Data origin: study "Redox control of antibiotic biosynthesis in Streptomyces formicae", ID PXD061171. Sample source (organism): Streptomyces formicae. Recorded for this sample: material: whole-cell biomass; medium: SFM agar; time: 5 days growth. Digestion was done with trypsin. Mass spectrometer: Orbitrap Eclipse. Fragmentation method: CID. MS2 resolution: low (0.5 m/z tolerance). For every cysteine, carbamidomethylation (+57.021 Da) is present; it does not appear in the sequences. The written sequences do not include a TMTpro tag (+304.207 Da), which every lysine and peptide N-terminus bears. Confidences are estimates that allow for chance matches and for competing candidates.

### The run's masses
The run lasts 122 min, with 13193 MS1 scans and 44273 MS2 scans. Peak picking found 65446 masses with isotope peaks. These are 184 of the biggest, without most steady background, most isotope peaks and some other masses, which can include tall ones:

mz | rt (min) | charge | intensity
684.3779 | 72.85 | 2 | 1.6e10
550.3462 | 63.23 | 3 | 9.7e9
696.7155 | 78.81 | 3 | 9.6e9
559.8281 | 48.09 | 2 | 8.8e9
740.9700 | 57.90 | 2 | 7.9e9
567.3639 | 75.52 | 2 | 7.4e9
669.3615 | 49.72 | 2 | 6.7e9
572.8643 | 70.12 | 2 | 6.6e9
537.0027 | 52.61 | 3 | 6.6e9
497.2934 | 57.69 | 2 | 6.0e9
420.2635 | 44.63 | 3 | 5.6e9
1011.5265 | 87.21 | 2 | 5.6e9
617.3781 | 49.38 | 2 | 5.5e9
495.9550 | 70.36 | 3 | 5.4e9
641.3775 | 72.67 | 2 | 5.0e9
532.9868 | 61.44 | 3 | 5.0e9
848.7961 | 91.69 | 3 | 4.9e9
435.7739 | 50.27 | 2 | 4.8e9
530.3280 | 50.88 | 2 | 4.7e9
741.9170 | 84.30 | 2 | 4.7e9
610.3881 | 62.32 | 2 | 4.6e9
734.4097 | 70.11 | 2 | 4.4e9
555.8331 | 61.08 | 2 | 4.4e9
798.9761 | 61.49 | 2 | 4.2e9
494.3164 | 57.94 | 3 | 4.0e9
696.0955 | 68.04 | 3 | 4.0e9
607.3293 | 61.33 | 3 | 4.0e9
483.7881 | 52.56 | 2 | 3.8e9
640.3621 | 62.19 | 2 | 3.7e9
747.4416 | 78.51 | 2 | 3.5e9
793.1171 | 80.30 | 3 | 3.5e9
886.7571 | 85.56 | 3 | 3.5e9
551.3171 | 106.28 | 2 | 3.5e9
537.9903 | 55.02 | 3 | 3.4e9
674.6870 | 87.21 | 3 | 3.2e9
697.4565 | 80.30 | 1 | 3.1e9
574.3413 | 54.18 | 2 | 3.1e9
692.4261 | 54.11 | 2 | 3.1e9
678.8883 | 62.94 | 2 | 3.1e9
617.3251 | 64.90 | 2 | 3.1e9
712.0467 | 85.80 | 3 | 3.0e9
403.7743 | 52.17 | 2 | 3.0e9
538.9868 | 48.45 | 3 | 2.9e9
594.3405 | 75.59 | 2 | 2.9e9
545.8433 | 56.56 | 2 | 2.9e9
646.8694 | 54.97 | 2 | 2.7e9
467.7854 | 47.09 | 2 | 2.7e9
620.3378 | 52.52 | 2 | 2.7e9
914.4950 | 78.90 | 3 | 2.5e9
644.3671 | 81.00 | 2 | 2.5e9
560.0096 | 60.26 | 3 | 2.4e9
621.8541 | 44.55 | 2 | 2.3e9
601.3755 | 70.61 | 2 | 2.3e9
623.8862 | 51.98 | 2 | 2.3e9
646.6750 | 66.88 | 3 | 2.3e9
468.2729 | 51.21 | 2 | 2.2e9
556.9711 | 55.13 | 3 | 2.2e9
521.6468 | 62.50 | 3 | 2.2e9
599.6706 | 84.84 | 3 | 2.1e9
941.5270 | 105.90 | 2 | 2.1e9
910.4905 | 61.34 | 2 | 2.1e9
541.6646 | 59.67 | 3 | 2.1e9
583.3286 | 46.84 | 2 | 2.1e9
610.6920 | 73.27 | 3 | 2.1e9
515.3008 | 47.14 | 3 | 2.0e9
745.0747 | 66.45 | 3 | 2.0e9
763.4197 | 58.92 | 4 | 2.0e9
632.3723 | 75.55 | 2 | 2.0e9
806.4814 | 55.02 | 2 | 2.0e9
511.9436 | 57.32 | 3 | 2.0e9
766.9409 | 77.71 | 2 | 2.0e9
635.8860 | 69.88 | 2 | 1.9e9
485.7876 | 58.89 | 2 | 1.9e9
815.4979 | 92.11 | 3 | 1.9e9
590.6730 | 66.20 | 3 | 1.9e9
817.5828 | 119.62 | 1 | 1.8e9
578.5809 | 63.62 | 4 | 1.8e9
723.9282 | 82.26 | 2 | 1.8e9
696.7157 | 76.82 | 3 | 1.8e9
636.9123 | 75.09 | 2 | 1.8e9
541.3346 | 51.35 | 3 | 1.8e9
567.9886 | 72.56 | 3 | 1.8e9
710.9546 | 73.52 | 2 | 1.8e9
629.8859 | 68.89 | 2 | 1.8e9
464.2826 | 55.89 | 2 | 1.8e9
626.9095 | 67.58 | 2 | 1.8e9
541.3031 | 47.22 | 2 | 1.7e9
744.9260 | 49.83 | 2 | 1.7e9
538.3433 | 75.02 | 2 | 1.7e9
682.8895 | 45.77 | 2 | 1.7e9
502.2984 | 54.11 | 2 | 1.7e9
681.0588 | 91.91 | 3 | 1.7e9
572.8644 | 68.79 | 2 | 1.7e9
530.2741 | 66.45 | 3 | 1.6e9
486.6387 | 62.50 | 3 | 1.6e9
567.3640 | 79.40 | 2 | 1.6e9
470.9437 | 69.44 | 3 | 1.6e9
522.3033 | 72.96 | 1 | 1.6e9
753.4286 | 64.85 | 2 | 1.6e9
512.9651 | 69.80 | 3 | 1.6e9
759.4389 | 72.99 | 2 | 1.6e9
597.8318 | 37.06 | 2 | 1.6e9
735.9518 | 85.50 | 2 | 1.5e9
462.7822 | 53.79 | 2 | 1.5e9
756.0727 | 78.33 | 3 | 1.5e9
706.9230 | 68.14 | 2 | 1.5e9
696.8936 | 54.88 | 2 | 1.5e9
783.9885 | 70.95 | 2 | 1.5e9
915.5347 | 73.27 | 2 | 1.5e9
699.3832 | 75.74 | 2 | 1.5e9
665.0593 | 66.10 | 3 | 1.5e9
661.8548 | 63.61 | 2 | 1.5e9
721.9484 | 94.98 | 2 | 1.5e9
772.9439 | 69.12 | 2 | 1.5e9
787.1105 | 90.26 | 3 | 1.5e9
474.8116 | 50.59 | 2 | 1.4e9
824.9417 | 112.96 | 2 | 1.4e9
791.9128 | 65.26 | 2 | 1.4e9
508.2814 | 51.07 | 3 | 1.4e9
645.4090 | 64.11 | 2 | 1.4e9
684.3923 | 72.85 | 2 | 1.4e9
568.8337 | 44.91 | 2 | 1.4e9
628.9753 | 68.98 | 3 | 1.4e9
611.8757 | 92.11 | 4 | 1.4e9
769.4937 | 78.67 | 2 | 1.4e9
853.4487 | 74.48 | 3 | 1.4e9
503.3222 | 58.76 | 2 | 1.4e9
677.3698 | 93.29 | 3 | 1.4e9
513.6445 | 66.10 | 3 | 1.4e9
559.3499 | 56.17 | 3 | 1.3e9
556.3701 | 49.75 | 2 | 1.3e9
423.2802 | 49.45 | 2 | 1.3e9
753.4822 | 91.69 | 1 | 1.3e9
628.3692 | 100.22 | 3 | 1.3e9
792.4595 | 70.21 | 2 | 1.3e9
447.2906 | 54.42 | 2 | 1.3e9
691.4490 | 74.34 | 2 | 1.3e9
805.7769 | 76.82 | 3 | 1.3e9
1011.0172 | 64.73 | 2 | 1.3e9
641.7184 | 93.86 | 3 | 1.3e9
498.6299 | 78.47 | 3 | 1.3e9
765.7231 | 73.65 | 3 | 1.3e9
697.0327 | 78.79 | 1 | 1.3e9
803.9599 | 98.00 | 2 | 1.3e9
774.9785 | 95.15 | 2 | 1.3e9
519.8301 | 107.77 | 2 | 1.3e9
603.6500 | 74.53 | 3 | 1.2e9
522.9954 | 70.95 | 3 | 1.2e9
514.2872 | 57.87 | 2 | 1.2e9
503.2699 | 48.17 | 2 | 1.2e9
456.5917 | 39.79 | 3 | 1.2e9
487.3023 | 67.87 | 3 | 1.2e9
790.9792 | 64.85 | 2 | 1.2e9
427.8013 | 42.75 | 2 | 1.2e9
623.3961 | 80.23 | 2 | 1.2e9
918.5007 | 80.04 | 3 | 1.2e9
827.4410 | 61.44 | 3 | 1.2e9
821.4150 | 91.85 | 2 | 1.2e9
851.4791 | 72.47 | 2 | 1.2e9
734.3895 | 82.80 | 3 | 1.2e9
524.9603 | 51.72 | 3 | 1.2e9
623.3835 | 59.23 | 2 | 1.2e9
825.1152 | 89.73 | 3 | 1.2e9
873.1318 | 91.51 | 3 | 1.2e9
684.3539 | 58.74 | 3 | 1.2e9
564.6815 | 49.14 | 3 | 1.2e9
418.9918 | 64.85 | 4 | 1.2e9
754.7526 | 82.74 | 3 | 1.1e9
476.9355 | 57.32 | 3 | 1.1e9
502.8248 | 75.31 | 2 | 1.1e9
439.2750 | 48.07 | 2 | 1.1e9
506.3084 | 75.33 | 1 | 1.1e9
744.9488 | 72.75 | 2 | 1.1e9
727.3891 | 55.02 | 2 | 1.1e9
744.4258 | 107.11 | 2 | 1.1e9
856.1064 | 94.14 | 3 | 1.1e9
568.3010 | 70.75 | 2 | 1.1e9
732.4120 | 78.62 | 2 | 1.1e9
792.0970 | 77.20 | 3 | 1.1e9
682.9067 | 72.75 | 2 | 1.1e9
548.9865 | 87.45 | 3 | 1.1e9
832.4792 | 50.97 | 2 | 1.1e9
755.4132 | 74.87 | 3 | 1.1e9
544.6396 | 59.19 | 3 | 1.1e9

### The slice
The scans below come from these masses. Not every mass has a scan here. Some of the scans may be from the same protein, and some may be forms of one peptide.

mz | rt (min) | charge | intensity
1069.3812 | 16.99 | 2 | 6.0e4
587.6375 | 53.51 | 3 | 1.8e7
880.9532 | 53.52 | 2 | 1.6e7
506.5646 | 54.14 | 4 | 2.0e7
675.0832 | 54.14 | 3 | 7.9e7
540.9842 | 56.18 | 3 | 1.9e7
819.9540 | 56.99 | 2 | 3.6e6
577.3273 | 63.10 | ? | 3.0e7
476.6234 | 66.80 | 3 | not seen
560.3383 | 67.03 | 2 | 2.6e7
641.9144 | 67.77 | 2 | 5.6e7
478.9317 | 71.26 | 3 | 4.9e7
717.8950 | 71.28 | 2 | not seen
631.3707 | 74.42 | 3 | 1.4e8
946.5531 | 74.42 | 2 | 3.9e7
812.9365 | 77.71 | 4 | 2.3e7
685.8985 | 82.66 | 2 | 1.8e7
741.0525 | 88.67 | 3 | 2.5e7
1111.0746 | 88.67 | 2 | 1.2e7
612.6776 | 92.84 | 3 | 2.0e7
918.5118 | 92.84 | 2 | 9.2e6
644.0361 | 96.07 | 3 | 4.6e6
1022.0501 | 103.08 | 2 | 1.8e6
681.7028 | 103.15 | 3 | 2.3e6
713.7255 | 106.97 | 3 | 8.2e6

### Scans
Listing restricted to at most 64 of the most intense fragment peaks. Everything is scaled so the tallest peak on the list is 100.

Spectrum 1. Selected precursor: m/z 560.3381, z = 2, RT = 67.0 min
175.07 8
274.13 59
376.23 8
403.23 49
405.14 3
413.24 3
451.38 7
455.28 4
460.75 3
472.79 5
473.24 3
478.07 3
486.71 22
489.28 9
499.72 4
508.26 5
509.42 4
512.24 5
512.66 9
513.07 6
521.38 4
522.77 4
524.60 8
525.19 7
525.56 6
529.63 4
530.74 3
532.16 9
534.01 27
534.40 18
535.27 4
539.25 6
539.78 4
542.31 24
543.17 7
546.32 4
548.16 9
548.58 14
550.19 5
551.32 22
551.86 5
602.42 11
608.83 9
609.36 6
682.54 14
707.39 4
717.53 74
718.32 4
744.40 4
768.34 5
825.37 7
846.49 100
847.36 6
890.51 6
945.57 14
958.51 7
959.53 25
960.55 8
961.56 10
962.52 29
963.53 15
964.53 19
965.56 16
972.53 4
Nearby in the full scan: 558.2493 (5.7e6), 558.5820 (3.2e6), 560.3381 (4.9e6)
Annotated peaks: 175.07 y1; 274.13 y2; 376.23 b1; 403.23 y3; 489.28 b2; 551.32 precursor-H2O 2+; 602.42 b3; 717.53 b4; 744.40 y6; 846.49 b5; 847.36 b5 13C; 945.57 b6
Candidates:
1. ALLDEVR, almost certain
Protein: Uncharacterized protein (J4032_25300, A0ABY3WNX9)

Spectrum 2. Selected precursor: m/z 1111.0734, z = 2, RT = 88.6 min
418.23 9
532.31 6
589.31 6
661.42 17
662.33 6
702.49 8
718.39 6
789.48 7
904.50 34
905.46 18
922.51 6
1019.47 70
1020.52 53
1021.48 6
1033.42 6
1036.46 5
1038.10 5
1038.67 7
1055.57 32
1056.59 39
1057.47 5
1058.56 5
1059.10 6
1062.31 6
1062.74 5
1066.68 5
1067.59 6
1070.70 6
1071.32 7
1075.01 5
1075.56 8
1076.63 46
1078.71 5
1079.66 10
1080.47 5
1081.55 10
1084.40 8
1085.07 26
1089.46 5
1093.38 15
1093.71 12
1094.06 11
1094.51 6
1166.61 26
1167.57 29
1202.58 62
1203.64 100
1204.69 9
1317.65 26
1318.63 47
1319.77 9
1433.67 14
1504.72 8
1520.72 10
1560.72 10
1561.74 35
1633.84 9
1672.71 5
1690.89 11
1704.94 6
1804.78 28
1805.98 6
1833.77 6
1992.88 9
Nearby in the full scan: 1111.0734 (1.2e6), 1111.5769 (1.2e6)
Annotated peaks: 418.23 b1; 532.31 b2; 589.31 y5; 661.42 b3; 662.33 b3 13C; 702.49 y6; 718.39 b4; 789.48 b5; 904.50 b6; 905.46 b6 13C; 1019.47 b7; 1020.52 b7 13C; 1038.67 y9-NH3; 1055.57 y9; 1166.61 b8; 1202.58 y10; 1317.65 y11; 1560.72 y14; 1672.71 y15-NH3
Candidates:
1. LNEGADDFPQQLAELTR, almost certain
Protein: Putative LuxAB-like protein (Oxygenase) (KY5_2964c, A0A291Q8M7)

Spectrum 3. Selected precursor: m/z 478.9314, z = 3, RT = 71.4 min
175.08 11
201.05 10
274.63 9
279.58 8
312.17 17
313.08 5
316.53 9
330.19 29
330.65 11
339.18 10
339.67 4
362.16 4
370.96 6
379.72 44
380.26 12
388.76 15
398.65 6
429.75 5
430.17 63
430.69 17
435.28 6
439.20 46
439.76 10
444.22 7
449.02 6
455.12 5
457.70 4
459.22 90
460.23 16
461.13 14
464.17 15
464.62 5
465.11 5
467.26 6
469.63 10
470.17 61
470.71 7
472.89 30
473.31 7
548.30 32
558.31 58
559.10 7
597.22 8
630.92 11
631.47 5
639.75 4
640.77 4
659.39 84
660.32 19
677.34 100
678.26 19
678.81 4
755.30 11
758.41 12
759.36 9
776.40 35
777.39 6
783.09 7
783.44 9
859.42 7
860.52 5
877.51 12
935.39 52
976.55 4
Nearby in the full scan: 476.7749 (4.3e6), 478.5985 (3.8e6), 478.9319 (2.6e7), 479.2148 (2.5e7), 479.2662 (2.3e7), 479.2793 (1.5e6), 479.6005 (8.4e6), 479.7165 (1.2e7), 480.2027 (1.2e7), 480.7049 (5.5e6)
Annotated peaks: 175.08 y1; 274.63 b2 2+; 279.58 y4 2+; 312.17 y2; 330.19 y5 2+; 339.18 b3 2+; 362.16 b1; 379.72 y6 2+; 388.76 b4 2+; 430.17 b5-H2O 2+; 435.28 y7-H2O 2+; 439.20 b5 2+; 444.22 y7 2+; 459.22 y3; 460.23 y3 13C; 472.89 precursor-H2O 3+; 548.30 b2; 558.31 y4; 630.92 b8 2+; 659.39 y5; 660.32 y5 13C; 677.34 b3; 678.26 b3 13C; 758.41 y6; 776.40 b4; 777.39 b4 13C; 859.42 b5-H2O; 877.51 b5; 976.55 b6
Candidates:
1. GWEVTVFHR, almost certain
Protein: Putative reductase (KY5_2208, A0A291Q6T4)

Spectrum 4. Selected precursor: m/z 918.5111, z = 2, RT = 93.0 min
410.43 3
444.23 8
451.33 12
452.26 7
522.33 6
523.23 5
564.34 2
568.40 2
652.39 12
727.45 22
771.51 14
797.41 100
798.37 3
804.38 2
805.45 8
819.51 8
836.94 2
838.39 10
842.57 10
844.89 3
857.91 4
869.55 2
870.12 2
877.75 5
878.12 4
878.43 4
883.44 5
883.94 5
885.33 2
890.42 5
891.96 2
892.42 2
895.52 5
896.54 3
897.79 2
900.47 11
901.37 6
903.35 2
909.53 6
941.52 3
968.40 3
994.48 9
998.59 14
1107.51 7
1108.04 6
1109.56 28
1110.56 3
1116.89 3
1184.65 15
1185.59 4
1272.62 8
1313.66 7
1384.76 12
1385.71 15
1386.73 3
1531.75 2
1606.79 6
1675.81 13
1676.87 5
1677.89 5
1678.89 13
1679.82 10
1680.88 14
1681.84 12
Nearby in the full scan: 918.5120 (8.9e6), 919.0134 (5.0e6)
Annotated peaks: 451.33 y1; 452.26 b1; 564.34 y2; 652.39 b3; 727.45 y3; 838.39 b4; 842.57 y4; 895.52 b5; 896.54 b5 13C; 909.53 precursor-H2O 2+; 941.52 y5; 994.48 b6; 998.59 y6; 1109.56 b7; 1110.56 b7 13C; 1184.65 y7; 1185.59 y7 13C; 1272.62 b8; 1313.66 y8; 1384.76 y9; 1385.71 b9; 1386.73 b9 13C
Candidates:
1. FAEWGVDYLK, almost certain
Protein: Alpha-galactosidase (KY5_0888, A0A291Q335)

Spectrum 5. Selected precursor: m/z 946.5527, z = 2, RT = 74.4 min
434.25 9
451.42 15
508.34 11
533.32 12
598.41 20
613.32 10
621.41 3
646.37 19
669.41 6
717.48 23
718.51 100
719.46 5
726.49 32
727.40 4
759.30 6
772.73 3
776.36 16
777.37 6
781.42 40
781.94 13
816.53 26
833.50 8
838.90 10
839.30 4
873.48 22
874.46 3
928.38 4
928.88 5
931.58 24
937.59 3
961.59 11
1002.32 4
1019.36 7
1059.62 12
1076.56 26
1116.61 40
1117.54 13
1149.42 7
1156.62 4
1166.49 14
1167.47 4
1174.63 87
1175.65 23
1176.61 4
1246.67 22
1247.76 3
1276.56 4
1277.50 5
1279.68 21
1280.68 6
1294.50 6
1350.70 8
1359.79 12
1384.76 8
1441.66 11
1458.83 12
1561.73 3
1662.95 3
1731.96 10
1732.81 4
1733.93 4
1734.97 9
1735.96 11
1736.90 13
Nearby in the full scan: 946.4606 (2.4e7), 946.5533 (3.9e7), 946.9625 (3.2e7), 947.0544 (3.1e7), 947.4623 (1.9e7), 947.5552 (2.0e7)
Annotated peaks: 434.25 b1; 451.42 y1; 508.34 y2; 533.32 b2; 621.41 y3; 646.37 b3; 717.48 b4; 718.51 y4; 719.46 y4 13C; 816.53 b5; 833.50 y5; 931.58 b6; 937.59 precursor-H2O 2+; 961.59 y6; 1059.62 b7; 1076.56 y7; 1156.62 b8-H2O; 1174.63 b8; 1175.65 y8; 1176.61 y8 13C; 1246.67 y9; 1247.76 y9 13C; 1359.79 y10; 1384.76 b10; 1441.66 b11; 1458.83 y11
Candidates:
1. EVIAVDQDPLGK, almost certain
Protein: Alpha-galactosidase (KY5_0888, A0A291Q335)

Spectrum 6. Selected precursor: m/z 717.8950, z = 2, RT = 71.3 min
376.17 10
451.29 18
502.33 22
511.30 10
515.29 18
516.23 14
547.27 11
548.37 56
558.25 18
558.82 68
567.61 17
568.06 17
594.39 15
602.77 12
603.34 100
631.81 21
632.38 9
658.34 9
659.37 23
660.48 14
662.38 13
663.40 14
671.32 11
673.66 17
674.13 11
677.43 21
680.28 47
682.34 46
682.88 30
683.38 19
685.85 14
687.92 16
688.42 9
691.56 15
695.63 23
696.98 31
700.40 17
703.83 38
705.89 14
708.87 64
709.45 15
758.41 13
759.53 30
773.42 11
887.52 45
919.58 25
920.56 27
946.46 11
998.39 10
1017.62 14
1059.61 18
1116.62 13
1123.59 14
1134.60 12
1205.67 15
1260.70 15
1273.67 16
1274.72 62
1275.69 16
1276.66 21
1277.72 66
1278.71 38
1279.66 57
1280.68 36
The same neutral mass as scan 3, at another charge and at about the same time. The peaks in common include that scan's b2, b3 and y4.
Annotated peaks: 548.37 b2; 558.25 y4; 659.37 y5 or b3-H2O; 677.43 b3; 708.87 precursor-H2O 2+; 758.41 y6 or b4-H2O; 887.52 y7; 1123.59 b7; 1260.70 b8
Candidates:
1. GWEVTVFHR, highly likely
Protein: Putative reductase (KY5_2208, A0A291Q6T4)

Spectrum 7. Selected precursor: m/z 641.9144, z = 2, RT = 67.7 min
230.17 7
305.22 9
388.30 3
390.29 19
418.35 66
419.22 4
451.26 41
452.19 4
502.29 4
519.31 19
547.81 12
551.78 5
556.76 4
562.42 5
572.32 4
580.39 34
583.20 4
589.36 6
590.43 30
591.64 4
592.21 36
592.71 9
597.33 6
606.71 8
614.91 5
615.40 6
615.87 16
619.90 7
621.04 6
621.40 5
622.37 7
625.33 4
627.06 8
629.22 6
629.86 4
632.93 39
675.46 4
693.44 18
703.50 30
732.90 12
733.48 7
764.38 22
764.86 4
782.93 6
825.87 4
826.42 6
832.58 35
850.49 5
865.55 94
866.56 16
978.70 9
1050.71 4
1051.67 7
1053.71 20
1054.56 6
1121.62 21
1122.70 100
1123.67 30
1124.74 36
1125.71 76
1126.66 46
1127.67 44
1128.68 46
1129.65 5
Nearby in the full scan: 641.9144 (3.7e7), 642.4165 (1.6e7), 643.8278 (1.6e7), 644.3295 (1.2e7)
Annotated peaks: no assignments
Candidates: unidentified

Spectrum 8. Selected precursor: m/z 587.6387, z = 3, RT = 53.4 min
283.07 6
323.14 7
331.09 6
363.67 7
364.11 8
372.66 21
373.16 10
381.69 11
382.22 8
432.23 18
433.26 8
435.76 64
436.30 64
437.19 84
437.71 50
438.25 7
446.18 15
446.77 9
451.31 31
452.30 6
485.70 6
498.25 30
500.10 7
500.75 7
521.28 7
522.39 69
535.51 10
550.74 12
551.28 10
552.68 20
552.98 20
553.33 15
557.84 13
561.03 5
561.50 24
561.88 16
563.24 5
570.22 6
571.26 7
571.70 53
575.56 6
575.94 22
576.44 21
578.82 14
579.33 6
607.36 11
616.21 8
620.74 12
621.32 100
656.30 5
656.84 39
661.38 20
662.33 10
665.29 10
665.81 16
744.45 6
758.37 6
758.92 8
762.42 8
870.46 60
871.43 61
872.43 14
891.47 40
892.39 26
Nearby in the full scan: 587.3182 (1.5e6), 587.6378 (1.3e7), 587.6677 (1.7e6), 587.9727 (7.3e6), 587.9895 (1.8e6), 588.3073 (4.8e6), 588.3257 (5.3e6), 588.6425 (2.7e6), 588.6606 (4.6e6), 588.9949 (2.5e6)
Annotated peaks: 432.23 y3; 435.76 y8 2+; 437.19 b7-H2O 2+; 446.18 b7 2+; 550.74 y10 2+; 571.26 y5-NH3; 616.21 b11 2+; 661.38 b5; 662.33 b5 13C; 665.81 b12 2+; 744.45 b6-H2O; 758.37 b13 2+; 762.42 b6; 870.46 y8; 891.47 b7; 892.39 b7 13C
Candidates:
1. GGNGATEPGQGVWAR, highly likely
Protein: Peptide chain release factor 1 (prfA, A0A291QG51)

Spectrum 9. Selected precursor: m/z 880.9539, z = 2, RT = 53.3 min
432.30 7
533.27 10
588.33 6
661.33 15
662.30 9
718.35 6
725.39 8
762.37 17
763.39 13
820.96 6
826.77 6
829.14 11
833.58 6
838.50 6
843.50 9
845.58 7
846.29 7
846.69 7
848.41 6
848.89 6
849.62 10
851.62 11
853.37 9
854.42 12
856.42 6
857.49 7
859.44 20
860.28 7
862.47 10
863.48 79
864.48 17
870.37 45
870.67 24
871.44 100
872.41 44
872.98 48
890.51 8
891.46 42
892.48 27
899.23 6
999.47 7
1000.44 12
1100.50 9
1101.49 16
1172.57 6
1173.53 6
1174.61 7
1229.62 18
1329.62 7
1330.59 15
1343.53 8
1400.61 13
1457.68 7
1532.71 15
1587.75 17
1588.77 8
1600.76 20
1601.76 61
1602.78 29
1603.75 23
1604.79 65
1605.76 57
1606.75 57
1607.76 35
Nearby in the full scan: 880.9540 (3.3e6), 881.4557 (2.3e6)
Same neutral mass as scan 8, in a different charge state and at about the same time. Shared peaks include that scan's b5, b6, b7, y3 and y8.
Annotated peaks: 432.30 y3; 533.27 b3; 588.33 y5; 661.33 b5; 762.37 b6; 853.37 y8-NH3; 863.48 a7; 870.37 y8; 891.46 b7; 892.48 b7 13C; 999.47 y9; 1100.50 y10; 1173.53 b10; 1329.62 b12
Candidates:
1. GGNGATEPGQGVWAR, highly likely
Protein: Peptide chain release factor 1 (prfA, A0A291QG51)

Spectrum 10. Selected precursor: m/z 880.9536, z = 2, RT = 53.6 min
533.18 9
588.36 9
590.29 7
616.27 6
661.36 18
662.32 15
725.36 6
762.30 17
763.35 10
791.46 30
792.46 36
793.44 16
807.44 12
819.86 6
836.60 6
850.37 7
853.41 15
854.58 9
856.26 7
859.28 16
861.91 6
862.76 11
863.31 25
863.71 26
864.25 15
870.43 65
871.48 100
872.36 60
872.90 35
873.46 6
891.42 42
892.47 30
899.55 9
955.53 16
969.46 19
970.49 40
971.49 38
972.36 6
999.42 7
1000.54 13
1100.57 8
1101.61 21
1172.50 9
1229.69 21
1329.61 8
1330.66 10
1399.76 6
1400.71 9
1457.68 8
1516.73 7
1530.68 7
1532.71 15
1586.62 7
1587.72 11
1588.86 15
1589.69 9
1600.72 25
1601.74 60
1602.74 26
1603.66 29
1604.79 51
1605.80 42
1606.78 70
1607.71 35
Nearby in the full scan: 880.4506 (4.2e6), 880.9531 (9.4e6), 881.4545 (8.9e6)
Same precursor as scan 9 and at about the same time. The peaks in common include that scan's b5, b6, b7, b12, y5, y8, y9 and y10.
Annotated peaks: 533.18 b3; 588.36 y5; 590.29 b4; 661.36 b5; 762.30 b6; 763.35 b6 13C; 853.41 y8-NH3; 854.58 y8-NH3 13C; 870.43 y8; 871.48 precursor-H2O 2+; 872.90 precursor-NH3 2+; 891.42 b7; 892.47 b7 13C; 970.49 b8-H2O; 999.42 y9; 1100.57 y10; 1329.61 b12; 1399.76 y14; 1586.62 b14
Candidates:
1. GGNGATEPGQGVWAR, almost certain
Protein: Peptide chain release factor 1 (prfA, A0A291QG51)

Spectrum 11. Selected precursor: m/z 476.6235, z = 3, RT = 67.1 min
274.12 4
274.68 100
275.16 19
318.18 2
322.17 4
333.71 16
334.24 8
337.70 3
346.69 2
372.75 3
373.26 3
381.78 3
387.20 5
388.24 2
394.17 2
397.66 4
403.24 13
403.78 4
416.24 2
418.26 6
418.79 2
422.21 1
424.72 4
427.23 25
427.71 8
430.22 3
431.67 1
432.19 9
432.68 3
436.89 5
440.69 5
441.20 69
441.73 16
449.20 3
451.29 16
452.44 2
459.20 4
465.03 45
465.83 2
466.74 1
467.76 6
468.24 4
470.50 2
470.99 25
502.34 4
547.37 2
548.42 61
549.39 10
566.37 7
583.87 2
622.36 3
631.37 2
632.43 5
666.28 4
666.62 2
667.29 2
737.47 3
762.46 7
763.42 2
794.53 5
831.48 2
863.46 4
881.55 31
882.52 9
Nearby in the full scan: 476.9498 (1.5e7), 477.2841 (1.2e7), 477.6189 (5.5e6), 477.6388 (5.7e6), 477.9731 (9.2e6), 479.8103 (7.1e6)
Annotated peaks: no assignments
Candidates: no reliable match

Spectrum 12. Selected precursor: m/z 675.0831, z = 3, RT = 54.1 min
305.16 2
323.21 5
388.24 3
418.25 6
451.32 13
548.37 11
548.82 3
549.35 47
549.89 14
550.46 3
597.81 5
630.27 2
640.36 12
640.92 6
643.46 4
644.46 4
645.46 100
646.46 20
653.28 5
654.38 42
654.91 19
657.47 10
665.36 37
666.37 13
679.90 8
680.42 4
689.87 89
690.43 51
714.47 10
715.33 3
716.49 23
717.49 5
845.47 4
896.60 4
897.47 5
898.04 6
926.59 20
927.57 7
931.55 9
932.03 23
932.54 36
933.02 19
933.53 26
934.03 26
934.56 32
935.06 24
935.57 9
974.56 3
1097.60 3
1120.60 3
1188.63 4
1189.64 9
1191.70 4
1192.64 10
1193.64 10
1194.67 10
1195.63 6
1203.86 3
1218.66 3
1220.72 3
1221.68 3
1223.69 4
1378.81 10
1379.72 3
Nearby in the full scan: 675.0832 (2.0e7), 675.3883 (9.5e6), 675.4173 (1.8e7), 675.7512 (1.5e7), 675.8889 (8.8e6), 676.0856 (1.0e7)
Annotated peaks: 323.21 y3 2+; 451.32 y1; 548.37 y2; 549.35 b5 2+; 597.81 b6 2+; 645.46 y3; 646.46 y3 13C; 654.38 b7 2+; 665.36 b4; 666.37 b4 13C; 679.90 y7 2+; 689.87 b8 2+; 716.49 y4; 717.49 y4 13C; 926.59 y6; 927.57 y6 13C; 1097.60 b5; 1194.67 b6; 1195.63 b6 13C; 1378.81 b8; 1379.72 b8 13C
Candidates:
1. SSADKPIAPPK, almost certain
Protein: 5'-nucleotidase (KY5_3801c, A0A291QAT5)

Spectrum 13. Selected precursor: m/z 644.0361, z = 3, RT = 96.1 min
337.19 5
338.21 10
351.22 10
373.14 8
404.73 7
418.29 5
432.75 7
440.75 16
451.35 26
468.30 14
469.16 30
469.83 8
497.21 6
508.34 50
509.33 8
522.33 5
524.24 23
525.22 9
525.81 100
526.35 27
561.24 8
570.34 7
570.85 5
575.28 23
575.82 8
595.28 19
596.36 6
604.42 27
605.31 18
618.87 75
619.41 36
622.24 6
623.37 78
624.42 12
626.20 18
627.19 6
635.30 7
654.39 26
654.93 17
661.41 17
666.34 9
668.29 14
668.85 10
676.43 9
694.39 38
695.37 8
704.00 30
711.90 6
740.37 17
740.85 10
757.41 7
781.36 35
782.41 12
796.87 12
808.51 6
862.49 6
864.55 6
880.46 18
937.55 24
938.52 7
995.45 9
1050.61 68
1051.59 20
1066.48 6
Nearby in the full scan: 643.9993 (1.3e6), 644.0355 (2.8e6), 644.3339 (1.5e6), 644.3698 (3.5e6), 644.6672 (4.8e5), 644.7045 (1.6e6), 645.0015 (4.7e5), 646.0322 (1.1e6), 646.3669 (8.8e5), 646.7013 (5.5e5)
Annotated peaks: 440.75 y5 2+; 451.35 y1; 497.21 y6 2+; 508.34 y2; 509.33 y2 13C; 525.81 b7 2+; 618.87 b8 2+; 623.37 y3; 624.42 y3 13C; 635.30 y8 2+; 654.39 b9 2+; 661.41 b4; 694.39 y4; 695.37 y4 13C; 711.90 b10 2+; 740.37 b11 2+; 808.51 b5; 862.49 y5-H2O; 880.46 y5; 937.55 b6; 938.52 b6 13C; 1050.61 b7; 1051.59 b7 13C
Candidates:
1. GTVVFEIWADGK, almost certain
Protein: Alpha-galactosidase (KY5_0888, A0A291Q335)

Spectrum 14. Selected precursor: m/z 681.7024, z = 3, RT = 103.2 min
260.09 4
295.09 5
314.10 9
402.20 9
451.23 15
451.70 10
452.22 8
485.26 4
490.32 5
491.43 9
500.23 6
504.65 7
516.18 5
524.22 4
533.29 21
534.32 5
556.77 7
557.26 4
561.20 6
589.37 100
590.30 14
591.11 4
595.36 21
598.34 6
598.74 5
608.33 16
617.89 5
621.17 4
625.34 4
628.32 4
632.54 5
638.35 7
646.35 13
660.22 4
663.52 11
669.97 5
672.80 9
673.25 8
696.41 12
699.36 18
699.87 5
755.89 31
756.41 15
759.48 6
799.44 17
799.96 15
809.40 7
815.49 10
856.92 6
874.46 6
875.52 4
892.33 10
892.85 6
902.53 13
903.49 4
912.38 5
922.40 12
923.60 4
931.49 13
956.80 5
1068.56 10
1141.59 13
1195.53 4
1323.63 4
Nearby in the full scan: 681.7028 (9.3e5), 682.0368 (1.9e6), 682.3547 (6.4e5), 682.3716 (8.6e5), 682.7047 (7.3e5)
Annotated peaks: 260.09 y2; 314.10 y3-NH3; 490.32 b3; 533.29 y5; 534.32 y5 13C; 556.77 b9 2+; 589.37 b4; 590.30 b4 13C; 628.32 y6-H2O; 646.35 y6; 699.36 b12 2+; 755.89 b13 2+; 759.48 y7; 799.44 b14 2+; 815.49 b6; 856.92 b15 2+; 874.46 y8; 875.52 y8 13C; 892.33 b16 2+; 902.53 b7; 903.49 b7 13C; 931.49 y9; 1141.59 y11
Candidates:
1. GAGVPESPLGDLISDAQL, almost certain
Protein: 5'-nucleotidase (KY5_3801c, A0A291QAT5)

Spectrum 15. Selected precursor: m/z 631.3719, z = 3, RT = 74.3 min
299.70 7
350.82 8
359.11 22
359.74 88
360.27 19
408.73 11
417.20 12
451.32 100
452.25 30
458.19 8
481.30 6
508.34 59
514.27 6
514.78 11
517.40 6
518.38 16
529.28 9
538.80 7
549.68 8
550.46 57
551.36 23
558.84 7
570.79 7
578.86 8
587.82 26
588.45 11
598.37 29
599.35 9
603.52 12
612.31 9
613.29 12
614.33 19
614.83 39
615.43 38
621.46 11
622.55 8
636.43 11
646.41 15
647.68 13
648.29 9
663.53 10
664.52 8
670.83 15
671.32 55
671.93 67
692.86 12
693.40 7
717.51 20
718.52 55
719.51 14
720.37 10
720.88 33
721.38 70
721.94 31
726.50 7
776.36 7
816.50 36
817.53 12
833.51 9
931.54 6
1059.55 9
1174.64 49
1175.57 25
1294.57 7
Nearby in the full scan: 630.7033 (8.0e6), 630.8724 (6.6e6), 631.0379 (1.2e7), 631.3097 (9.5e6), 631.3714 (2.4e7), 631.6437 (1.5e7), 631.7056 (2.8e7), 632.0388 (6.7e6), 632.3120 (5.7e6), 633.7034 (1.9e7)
The same neutral mass as scan 5, at another charge and at about the same time. Shared peaks include scan 5's b6, b7, b8, y1, y2, y3, y4 and y5.
Annotated peaks: 417.20 y5 2+; 451.32 y1; 452.25 y1 13C; 481.30 y6 2+; 508.34 y2; 538.80 y7 2+; 578.86 b8-H2O 2+; 587.82 b8 2+; 588.45 y8 2+; 621.46 y3; 636.43 b9 2+; 646.41 b3; 692.86 b10 2+; 717.51 b4; 718.52 y4; 719.51 y4 13C; 721.38 b11 2+; 816.50 b5; 817.53 b5 13C; 833.51 y5; 931.54 b6; 1059.55 b7; 1174.64 b8
Candidates:
1. EVIAVDQDPLGK, almost certain
Protein: Alpha-galactosidase (KY5_0888, A0A291Q335)

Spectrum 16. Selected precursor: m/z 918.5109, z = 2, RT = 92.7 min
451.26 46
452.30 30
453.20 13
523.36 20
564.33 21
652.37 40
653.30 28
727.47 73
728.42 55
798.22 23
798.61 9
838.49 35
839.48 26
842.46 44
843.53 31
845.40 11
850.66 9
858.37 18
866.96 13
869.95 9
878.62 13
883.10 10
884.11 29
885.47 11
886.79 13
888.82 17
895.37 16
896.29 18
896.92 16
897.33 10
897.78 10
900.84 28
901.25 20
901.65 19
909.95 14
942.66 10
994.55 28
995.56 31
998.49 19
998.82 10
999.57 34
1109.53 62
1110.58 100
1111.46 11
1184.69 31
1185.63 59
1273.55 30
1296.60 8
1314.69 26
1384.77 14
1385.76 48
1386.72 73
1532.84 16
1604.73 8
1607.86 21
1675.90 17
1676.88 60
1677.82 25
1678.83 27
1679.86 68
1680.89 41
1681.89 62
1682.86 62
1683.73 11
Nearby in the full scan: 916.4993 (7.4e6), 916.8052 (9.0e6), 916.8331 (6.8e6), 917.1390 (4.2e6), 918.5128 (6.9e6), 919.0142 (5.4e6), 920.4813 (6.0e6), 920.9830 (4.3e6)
Same precursor as scan 4 and at about the same time. Shared peaks include that scan's b9, y1, y2, y3, y4, y6, y7 and y9.
Annotated peaks: 451.26 y1; 452.30 b1; 523.36 b2; 564.33 y2; 652.37 b3; 727.47 y3; 838.49 b4; 842.46 y4; 895.37 b5; 994.55 b6; 998.49 y6; 1109.53 b7; 1184.69 y7; 1384.77 y9; 1385.76 b9
Candidates:
1. FAEWGVDYLK, almost certain
Protein: Alpha-galactosidase (KY5_0888, A0A291Q335)

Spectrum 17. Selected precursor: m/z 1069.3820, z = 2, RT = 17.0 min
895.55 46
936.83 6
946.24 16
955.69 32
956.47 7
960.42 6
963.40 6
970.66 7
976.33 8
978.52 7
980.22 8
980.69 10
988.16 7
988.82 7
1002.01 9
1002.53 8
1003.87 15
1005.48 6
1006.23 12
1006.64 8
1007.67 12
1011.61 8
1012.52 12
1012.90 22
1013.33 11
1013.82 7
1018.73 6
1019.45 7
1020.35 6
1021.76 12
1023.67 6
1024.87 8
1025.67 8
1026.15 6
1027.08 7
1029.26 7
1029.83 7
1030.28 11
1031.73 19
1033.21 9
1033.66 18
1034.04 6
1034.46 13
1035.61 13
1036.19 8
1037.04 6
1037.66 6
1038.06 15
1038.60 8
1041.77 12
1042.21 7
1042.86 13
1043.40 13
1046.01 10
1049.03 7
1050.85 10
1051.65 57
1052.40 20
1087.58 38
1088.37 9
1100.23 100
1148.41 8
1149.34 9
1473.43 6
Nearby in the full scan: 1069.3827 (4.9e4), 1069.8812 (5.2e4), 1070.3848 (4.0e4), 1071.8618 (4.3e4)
Annotated peaks: no assignments
Candidates: not identified

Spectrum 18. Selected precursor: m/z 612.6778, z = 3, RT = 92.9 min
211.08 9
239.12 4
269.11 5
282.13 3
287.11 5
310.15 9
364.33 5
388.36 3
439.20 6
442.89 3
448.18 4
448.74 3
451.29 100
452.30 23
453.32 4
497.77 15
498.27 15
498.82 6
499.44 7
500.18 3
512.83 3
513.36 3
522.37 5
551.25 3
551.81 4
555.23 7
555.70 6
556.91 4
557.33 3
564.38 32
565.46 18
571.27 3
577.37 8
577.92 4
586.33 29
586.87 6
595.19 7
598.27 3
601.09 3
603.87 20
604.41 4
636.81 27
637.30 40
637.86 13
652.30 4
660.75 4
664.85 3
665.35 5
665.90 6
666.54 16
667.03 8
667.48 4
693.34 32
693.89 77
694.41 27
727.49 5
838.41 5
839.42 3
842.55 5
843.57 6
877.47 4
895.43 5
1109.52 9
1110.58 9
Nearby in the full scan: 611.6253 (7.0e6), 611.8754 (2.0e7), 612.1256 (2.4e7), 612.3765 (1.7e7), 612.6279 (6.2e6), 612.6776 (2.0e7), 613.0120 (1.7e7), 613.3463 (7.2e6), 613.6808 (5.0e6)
Same neutral mass as scan 4, at another charge and at about the same time. The peaks in common include scan 4's b3, b4, b5, b7, y1, y2, y3 and y4.
Annotated peaks: 448.18 b5 2+; 451.29 y1; 497.77 b6 2+; 555.23 b7 2+; 564.38 y2; 637.30 b8 2+; 652.30 b3; 693.34 b9 2+ or y9 2+; 727.49 y3; 838.41 b4; 842.55 y4; 877.47 b5-H2O; 895.43 b5; 1109.52 b7
Candidates:
1. FAEWGVDYLK, almost certain
Protein: Alpha-galactosidase (KY5_0888, A0A291Q335)

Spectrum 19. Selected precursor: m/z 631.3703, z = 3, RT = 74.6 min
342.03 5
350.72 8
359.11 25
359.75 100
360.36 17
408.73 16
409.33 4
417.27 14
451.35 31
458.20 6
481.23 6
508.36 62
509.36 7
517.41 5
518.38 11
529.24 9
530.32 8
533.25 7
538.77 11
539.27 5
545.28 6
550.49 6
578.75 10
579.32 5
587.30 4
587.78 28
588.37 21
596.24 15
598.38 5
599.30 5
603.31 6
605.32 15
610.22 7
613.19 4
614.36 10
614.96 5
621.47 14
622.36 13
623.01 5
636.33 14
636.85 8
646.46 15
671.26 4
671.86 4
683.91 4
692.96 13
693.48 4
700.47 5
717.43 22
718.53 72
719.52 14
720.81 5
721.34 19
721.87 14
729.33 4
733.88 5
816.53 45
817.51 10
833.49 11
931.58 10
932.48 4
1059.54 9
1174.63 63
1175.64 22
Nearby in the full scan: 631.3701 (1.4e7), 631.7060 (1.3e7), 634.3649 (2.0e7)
Same neutral mass as scan 5, at another charge and at about the same time. The peaks in common include scan 5's b5, b6, b8, y1, y2, y3, y4 and y5.
Annotated peaks: 359.75 y4 2+; 417.27 y5 2+; 451.35 y1; 481.23 y6 2+; 508.36 y2; 509.36 y2 13C; 533.25 b2; 538.77 y7 2+; 587.78 b8 2+; 614.96 y9-H2O 2+; 621.47 y3; 636.33 b9 2+; 646.46 b3; 683.91 b10-H2O 2+; 692.96 b10 2+; 717.43 b4; 718.53 y4; 719.52 y4 13C; 721.87 b11 2+; 816.53 b5; 817.51 b5 13C; 833.49 y5; 931.58 b6; 932.48 b6 13C; 1059.54 b7 or y7-NH3; 1174.63 b8
Candidates:
1. EVIAVDQDPLGK, almost certain
Protein: Alpha-galactosidase (KY5_0888, A0A291Q335)

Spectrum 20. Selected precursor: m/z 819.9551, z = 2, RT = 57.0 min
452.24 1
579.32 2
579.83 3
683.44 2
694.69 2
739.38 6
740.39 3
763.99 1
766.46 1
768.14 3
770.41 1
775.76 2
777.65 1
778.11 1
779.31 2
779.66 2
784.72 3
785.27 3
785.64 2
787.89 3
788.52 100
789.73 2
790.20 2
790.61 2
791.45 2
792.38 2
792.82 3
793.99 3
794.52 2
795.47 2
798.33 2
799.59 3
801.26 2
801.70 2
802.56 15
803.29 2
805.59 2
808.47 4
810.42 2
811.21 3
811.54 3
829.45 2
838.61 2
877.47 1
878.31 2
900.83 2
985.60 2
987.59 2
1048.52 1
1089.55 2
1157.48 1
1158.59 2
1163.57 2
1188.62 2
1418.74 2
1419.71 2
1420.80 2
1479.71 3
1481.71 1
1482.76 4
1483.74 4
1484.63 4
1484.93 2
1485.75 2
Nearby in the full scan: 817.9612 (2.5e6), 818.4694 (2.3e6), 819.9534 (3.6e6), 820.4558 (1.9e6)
Annotated peaks: 739.38 b4; 740.39 b4 13C; 829.45 y5
Candidates:
1. M[Oxidation]VTSASSFGK, highly likely
Protein: 5'-nucleotidase (KY5_3801c, A0A291QAT5)

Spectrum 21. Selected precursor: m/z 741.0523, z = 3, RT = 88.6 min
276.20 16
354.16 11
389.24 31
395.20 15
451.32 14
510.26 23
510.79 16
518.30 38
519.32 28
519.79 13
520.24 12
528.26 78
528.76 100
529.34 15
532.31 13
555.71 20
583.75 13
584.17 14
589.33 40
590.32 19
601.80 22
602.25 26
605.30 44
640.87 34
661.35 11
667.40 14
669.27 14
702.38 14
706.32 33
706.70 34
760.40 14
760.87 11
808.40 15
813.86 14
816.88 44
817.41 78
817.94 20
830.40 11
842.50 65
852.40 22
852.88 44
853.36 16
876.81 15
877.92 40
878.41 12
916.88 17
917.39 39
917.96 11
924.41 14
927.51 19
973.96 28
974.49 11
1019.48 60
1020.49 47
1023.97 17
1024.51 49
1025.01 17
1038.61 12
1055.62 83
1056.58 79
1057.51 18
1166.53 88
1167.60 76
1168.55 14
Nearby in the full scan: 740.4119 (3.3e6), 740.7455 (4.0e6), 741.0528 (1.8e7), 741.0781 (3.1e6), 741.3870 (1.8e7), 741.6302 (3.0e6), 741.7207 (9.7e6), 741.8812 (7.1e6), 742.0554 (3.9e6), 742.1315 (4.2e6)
The same neutral mass as scan 2, in a different charge state and at about the same time. The peaks in common include scan 2's b2, b3, b7, b8, y5, y6 and y9.
Annotated peaks: 276.20 y2; 389.24 y3; 518.30 y4; 528.76 y9 2+; 532.31 b2; 583.75 b8 2+; 589.33 y5; 590.32 y5 13C; 601.80 y10 2+; 661.35 b3; 702.38 y6; 760.40 b11 2+; 817.41 b12 2+; 830.40 y7; 852.88 b13 2+; 917.39 b14 2+; 973.96 b15 2+; 1019.48 b7; 1020.49 b7 13C; 1024.51 b16 2+; 1055.62 y9; 1166.53 b8; 1167.60 b8 13C
Candidates:
1. LNEGADDFPQQLAELTR, almost certain
Protein: Putative LuxAB-like protein (Oxygenase) (KY5_2964c, A0A291Q8M7)

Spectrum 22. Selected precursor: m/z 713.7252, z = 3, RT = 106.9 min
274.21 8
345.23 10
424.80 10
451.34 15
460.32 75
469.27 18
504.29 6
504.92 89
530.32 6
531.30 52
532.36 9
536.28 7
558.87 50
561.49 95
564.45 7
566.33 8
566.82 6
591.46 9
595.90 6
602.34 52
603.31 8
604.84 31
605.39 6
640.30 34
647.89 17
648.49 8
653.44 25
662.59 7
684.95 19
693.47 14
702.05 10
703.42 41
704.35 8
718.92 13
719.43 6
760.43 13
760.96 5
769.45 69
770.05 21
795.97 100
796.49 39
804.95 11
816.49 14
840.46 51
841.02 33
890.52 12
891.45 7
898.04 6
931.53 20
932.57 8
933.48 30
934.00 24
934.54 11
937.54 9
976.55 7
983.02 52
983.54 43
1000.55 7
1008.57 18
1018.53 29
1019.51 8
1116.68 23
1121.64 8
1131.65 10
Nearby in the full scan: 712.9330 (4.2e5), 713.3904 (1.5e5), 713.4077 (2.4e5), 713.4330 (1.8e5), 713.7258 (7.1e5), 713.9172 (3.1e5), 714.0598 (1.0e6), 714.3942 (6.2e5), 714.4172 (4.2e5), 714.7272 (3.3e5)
Annotated peaks: 274.21 y2; 345.23 y3; 460.32 y4; 469.27 b6 2+; 531.30 y5; 532.36 y5 13C; 566.33 y11 2+; 595.90 b9-H2O 2+; 602.34 y6; 603.31 y6 13C; 604.84 b9 2+; 653.44 b10-H2O 2+; 662.59 b10 2+; 703.42 y7; 704.35 y7 13C; 718.92 b11 2+; 760.43 b12-H2O 2+; 769.45 b12 2+; 795.97 b13-H2O 2+; 804.95 b13 2+; 816.49 y8; 840.46 b14 2+; 898.04 b15 2+; 931.53 y9; 932.57 y9 13C; 933.48 b16 2+; 937.54 b6; 983.02 b17 2+; 1000.55 y10-H2O; 1008.57 b7; 1018.53 y10; 1019.51 y10 13C; 1121.64 b8; 1131.65 y11
Candidates:
1. LAEFTAALSDLTAADAVR, almost certain
Protein: 3-hydroxyisobutyryl-CoA hydrolase (KY5_0408, A0A291Q1R3)

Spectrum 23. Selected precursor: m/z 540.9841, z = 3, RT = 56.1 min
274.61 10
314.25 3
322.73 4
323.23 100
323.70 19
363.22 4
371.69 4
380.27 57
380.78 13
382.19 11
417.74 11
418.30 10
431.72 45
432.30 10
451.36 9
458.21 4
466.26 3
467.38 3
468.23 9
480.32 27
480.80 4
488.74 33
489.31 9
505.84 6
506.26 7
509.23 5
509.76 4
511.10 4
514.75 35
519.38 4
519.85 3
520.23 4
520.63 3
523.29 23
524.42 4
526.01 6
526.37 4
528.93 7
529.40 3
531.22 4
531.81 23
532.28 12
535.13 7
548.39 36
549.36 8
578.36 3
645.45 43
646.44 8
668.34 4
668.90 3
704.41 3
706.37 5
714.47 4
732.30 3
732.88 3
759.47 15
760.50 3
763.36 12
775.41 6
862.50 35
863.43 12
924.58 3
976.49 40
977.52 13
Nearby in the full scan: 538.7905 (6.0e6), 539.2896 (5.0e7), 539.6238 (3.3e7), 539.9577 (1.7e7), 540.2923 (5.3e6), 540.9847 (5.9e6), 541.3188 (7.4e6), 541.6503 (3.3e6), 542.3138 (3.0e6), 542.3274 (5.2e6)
Annotated peaks: 274.61 y2 2+; 323.23 y3 2+; 380.27 y4 2+; 382.19 b4 2+; 418.30 b1; 431.72 b5 2+; 451.36 y1; 458.21 y6 2+; 488.74 b6 2+; 548.39 y2; 549.36 y2 13C; 578.36 b2; 645.45 y3; 646.44 y3 13C; 706.37 b3; 759.47 y4; 760.50 y4 13C; 763.36 b4; 862.50 b5; 863.43 b5 13C; 976.49 b6; 977.52 b6 13C
Candidates:
1. ICQGVNPPK, almost certain
Protein: DNA-binding response regulator, LuxR family (KY5_4471, A0A291QCQ8)

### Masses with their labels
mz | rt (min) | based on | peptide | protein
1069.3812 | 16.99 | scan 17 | no label | -
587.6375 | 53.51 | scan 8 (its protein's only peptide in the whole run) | GGNGATEPGQGVWAR | prfA (rests on one peptide)
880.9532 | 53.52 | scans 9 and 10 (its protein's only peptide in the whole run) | GGNGATEPGQGVWAR | prfA (rests on one peptide)
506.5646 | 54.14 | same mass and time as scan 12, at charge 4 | SSADKPIAPPK | 5'-nucleotidase (A0A291QAT5)
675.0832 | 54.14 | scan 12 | SSADKPIAPPK | 5'-nucleotidase (A0A291QAT5)
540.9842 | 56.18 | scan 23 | ICQGVNPPK | DNA-binding response regulator, LuxR family (A0A291QCQ8)
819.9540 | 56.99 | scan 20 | M[Oxidation]VTSASSFGK | 5'-nucleotidase (A0A291QAT5)
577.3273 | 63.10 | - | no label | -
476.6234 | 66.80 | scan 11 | no label | -
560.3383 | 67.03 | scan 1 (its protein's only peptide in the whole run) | ALLDEVR | Uncharacterized protein (A0ABY3WNX9) (rests on one peptide)
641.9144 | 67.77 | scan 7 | no label | -
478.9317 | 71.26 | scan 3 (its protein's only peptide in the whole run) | GWEVTVFHR | Putative reductase (A0A291Q6T4) (rests on one peptide)
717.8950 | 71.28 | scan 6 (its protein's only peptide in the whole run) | GWEVTVFHR | Putative reductase (A0A291Q6T4) (rests on one peptide)
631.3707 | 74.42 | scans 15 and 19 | EVIAVDQDPLGK | Alpha-galactosidase (A0A291Q335)
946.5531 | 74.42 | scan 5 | EVIAVDQDPLGK | Alpha-galactosidase (A0A291Q335)
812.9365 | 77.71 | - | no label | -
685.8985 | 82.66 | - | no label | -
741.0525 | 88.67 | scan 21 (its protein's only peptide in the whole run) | LNEGADDFPQQLAELTR | Putative LuxAB-like protein (Oxygenase) (A0A291Q8M7) (rests on one peptide)
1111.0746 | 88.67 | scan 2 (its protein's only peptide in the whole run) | LNEGADDFPQQLAELTR | Putative LuxAB-like protein (Oxygenase) (A0A291Q8M7) (rests on one peptide)
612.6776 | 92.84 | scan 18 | FAEWGVDYLK | Alpha-galactosidase (A0A291Q335)
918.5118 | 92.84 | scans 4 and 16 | FAEWGVDYLK | Alpha-galactosidase (A0A291Q335)
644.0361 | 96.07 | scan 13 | GTVVFEIWADGK | Alpha-galactosidase (A0A291Q335)
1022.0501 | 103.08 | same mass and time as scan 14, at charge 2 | GAGVPESPLGDLISDAQL | 5'-nucleotidase (A0A291QAT5)
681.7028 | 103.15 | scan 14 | GAGVPESPLGDLISDAQL | 5'-nucleotidase (A0A291QAT5)
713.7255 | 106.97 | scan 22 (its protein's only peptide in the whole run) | LAEFTAALSDLTAADAVR | 3-hydroxyisobutyryl-CoA hydrolase (A0A291Q1R3) (rests on one peptide)

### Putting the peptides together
- Scans 4, 5, 13, 15, 16, 18 and 19: 3 peptides of Alpha-galactosidase (KY5_0888, A0A291Q335). These scans cover residues 182-191, 332-343 and 631-642 of its 694 residues.
- Scans 12, 14 and 20: 3 peptides of 5'-nucleotidase (KY5_3801c, A0A291QAT5). These scans cover residues 340-349, 417-434 and 595-605 of its 613 residues.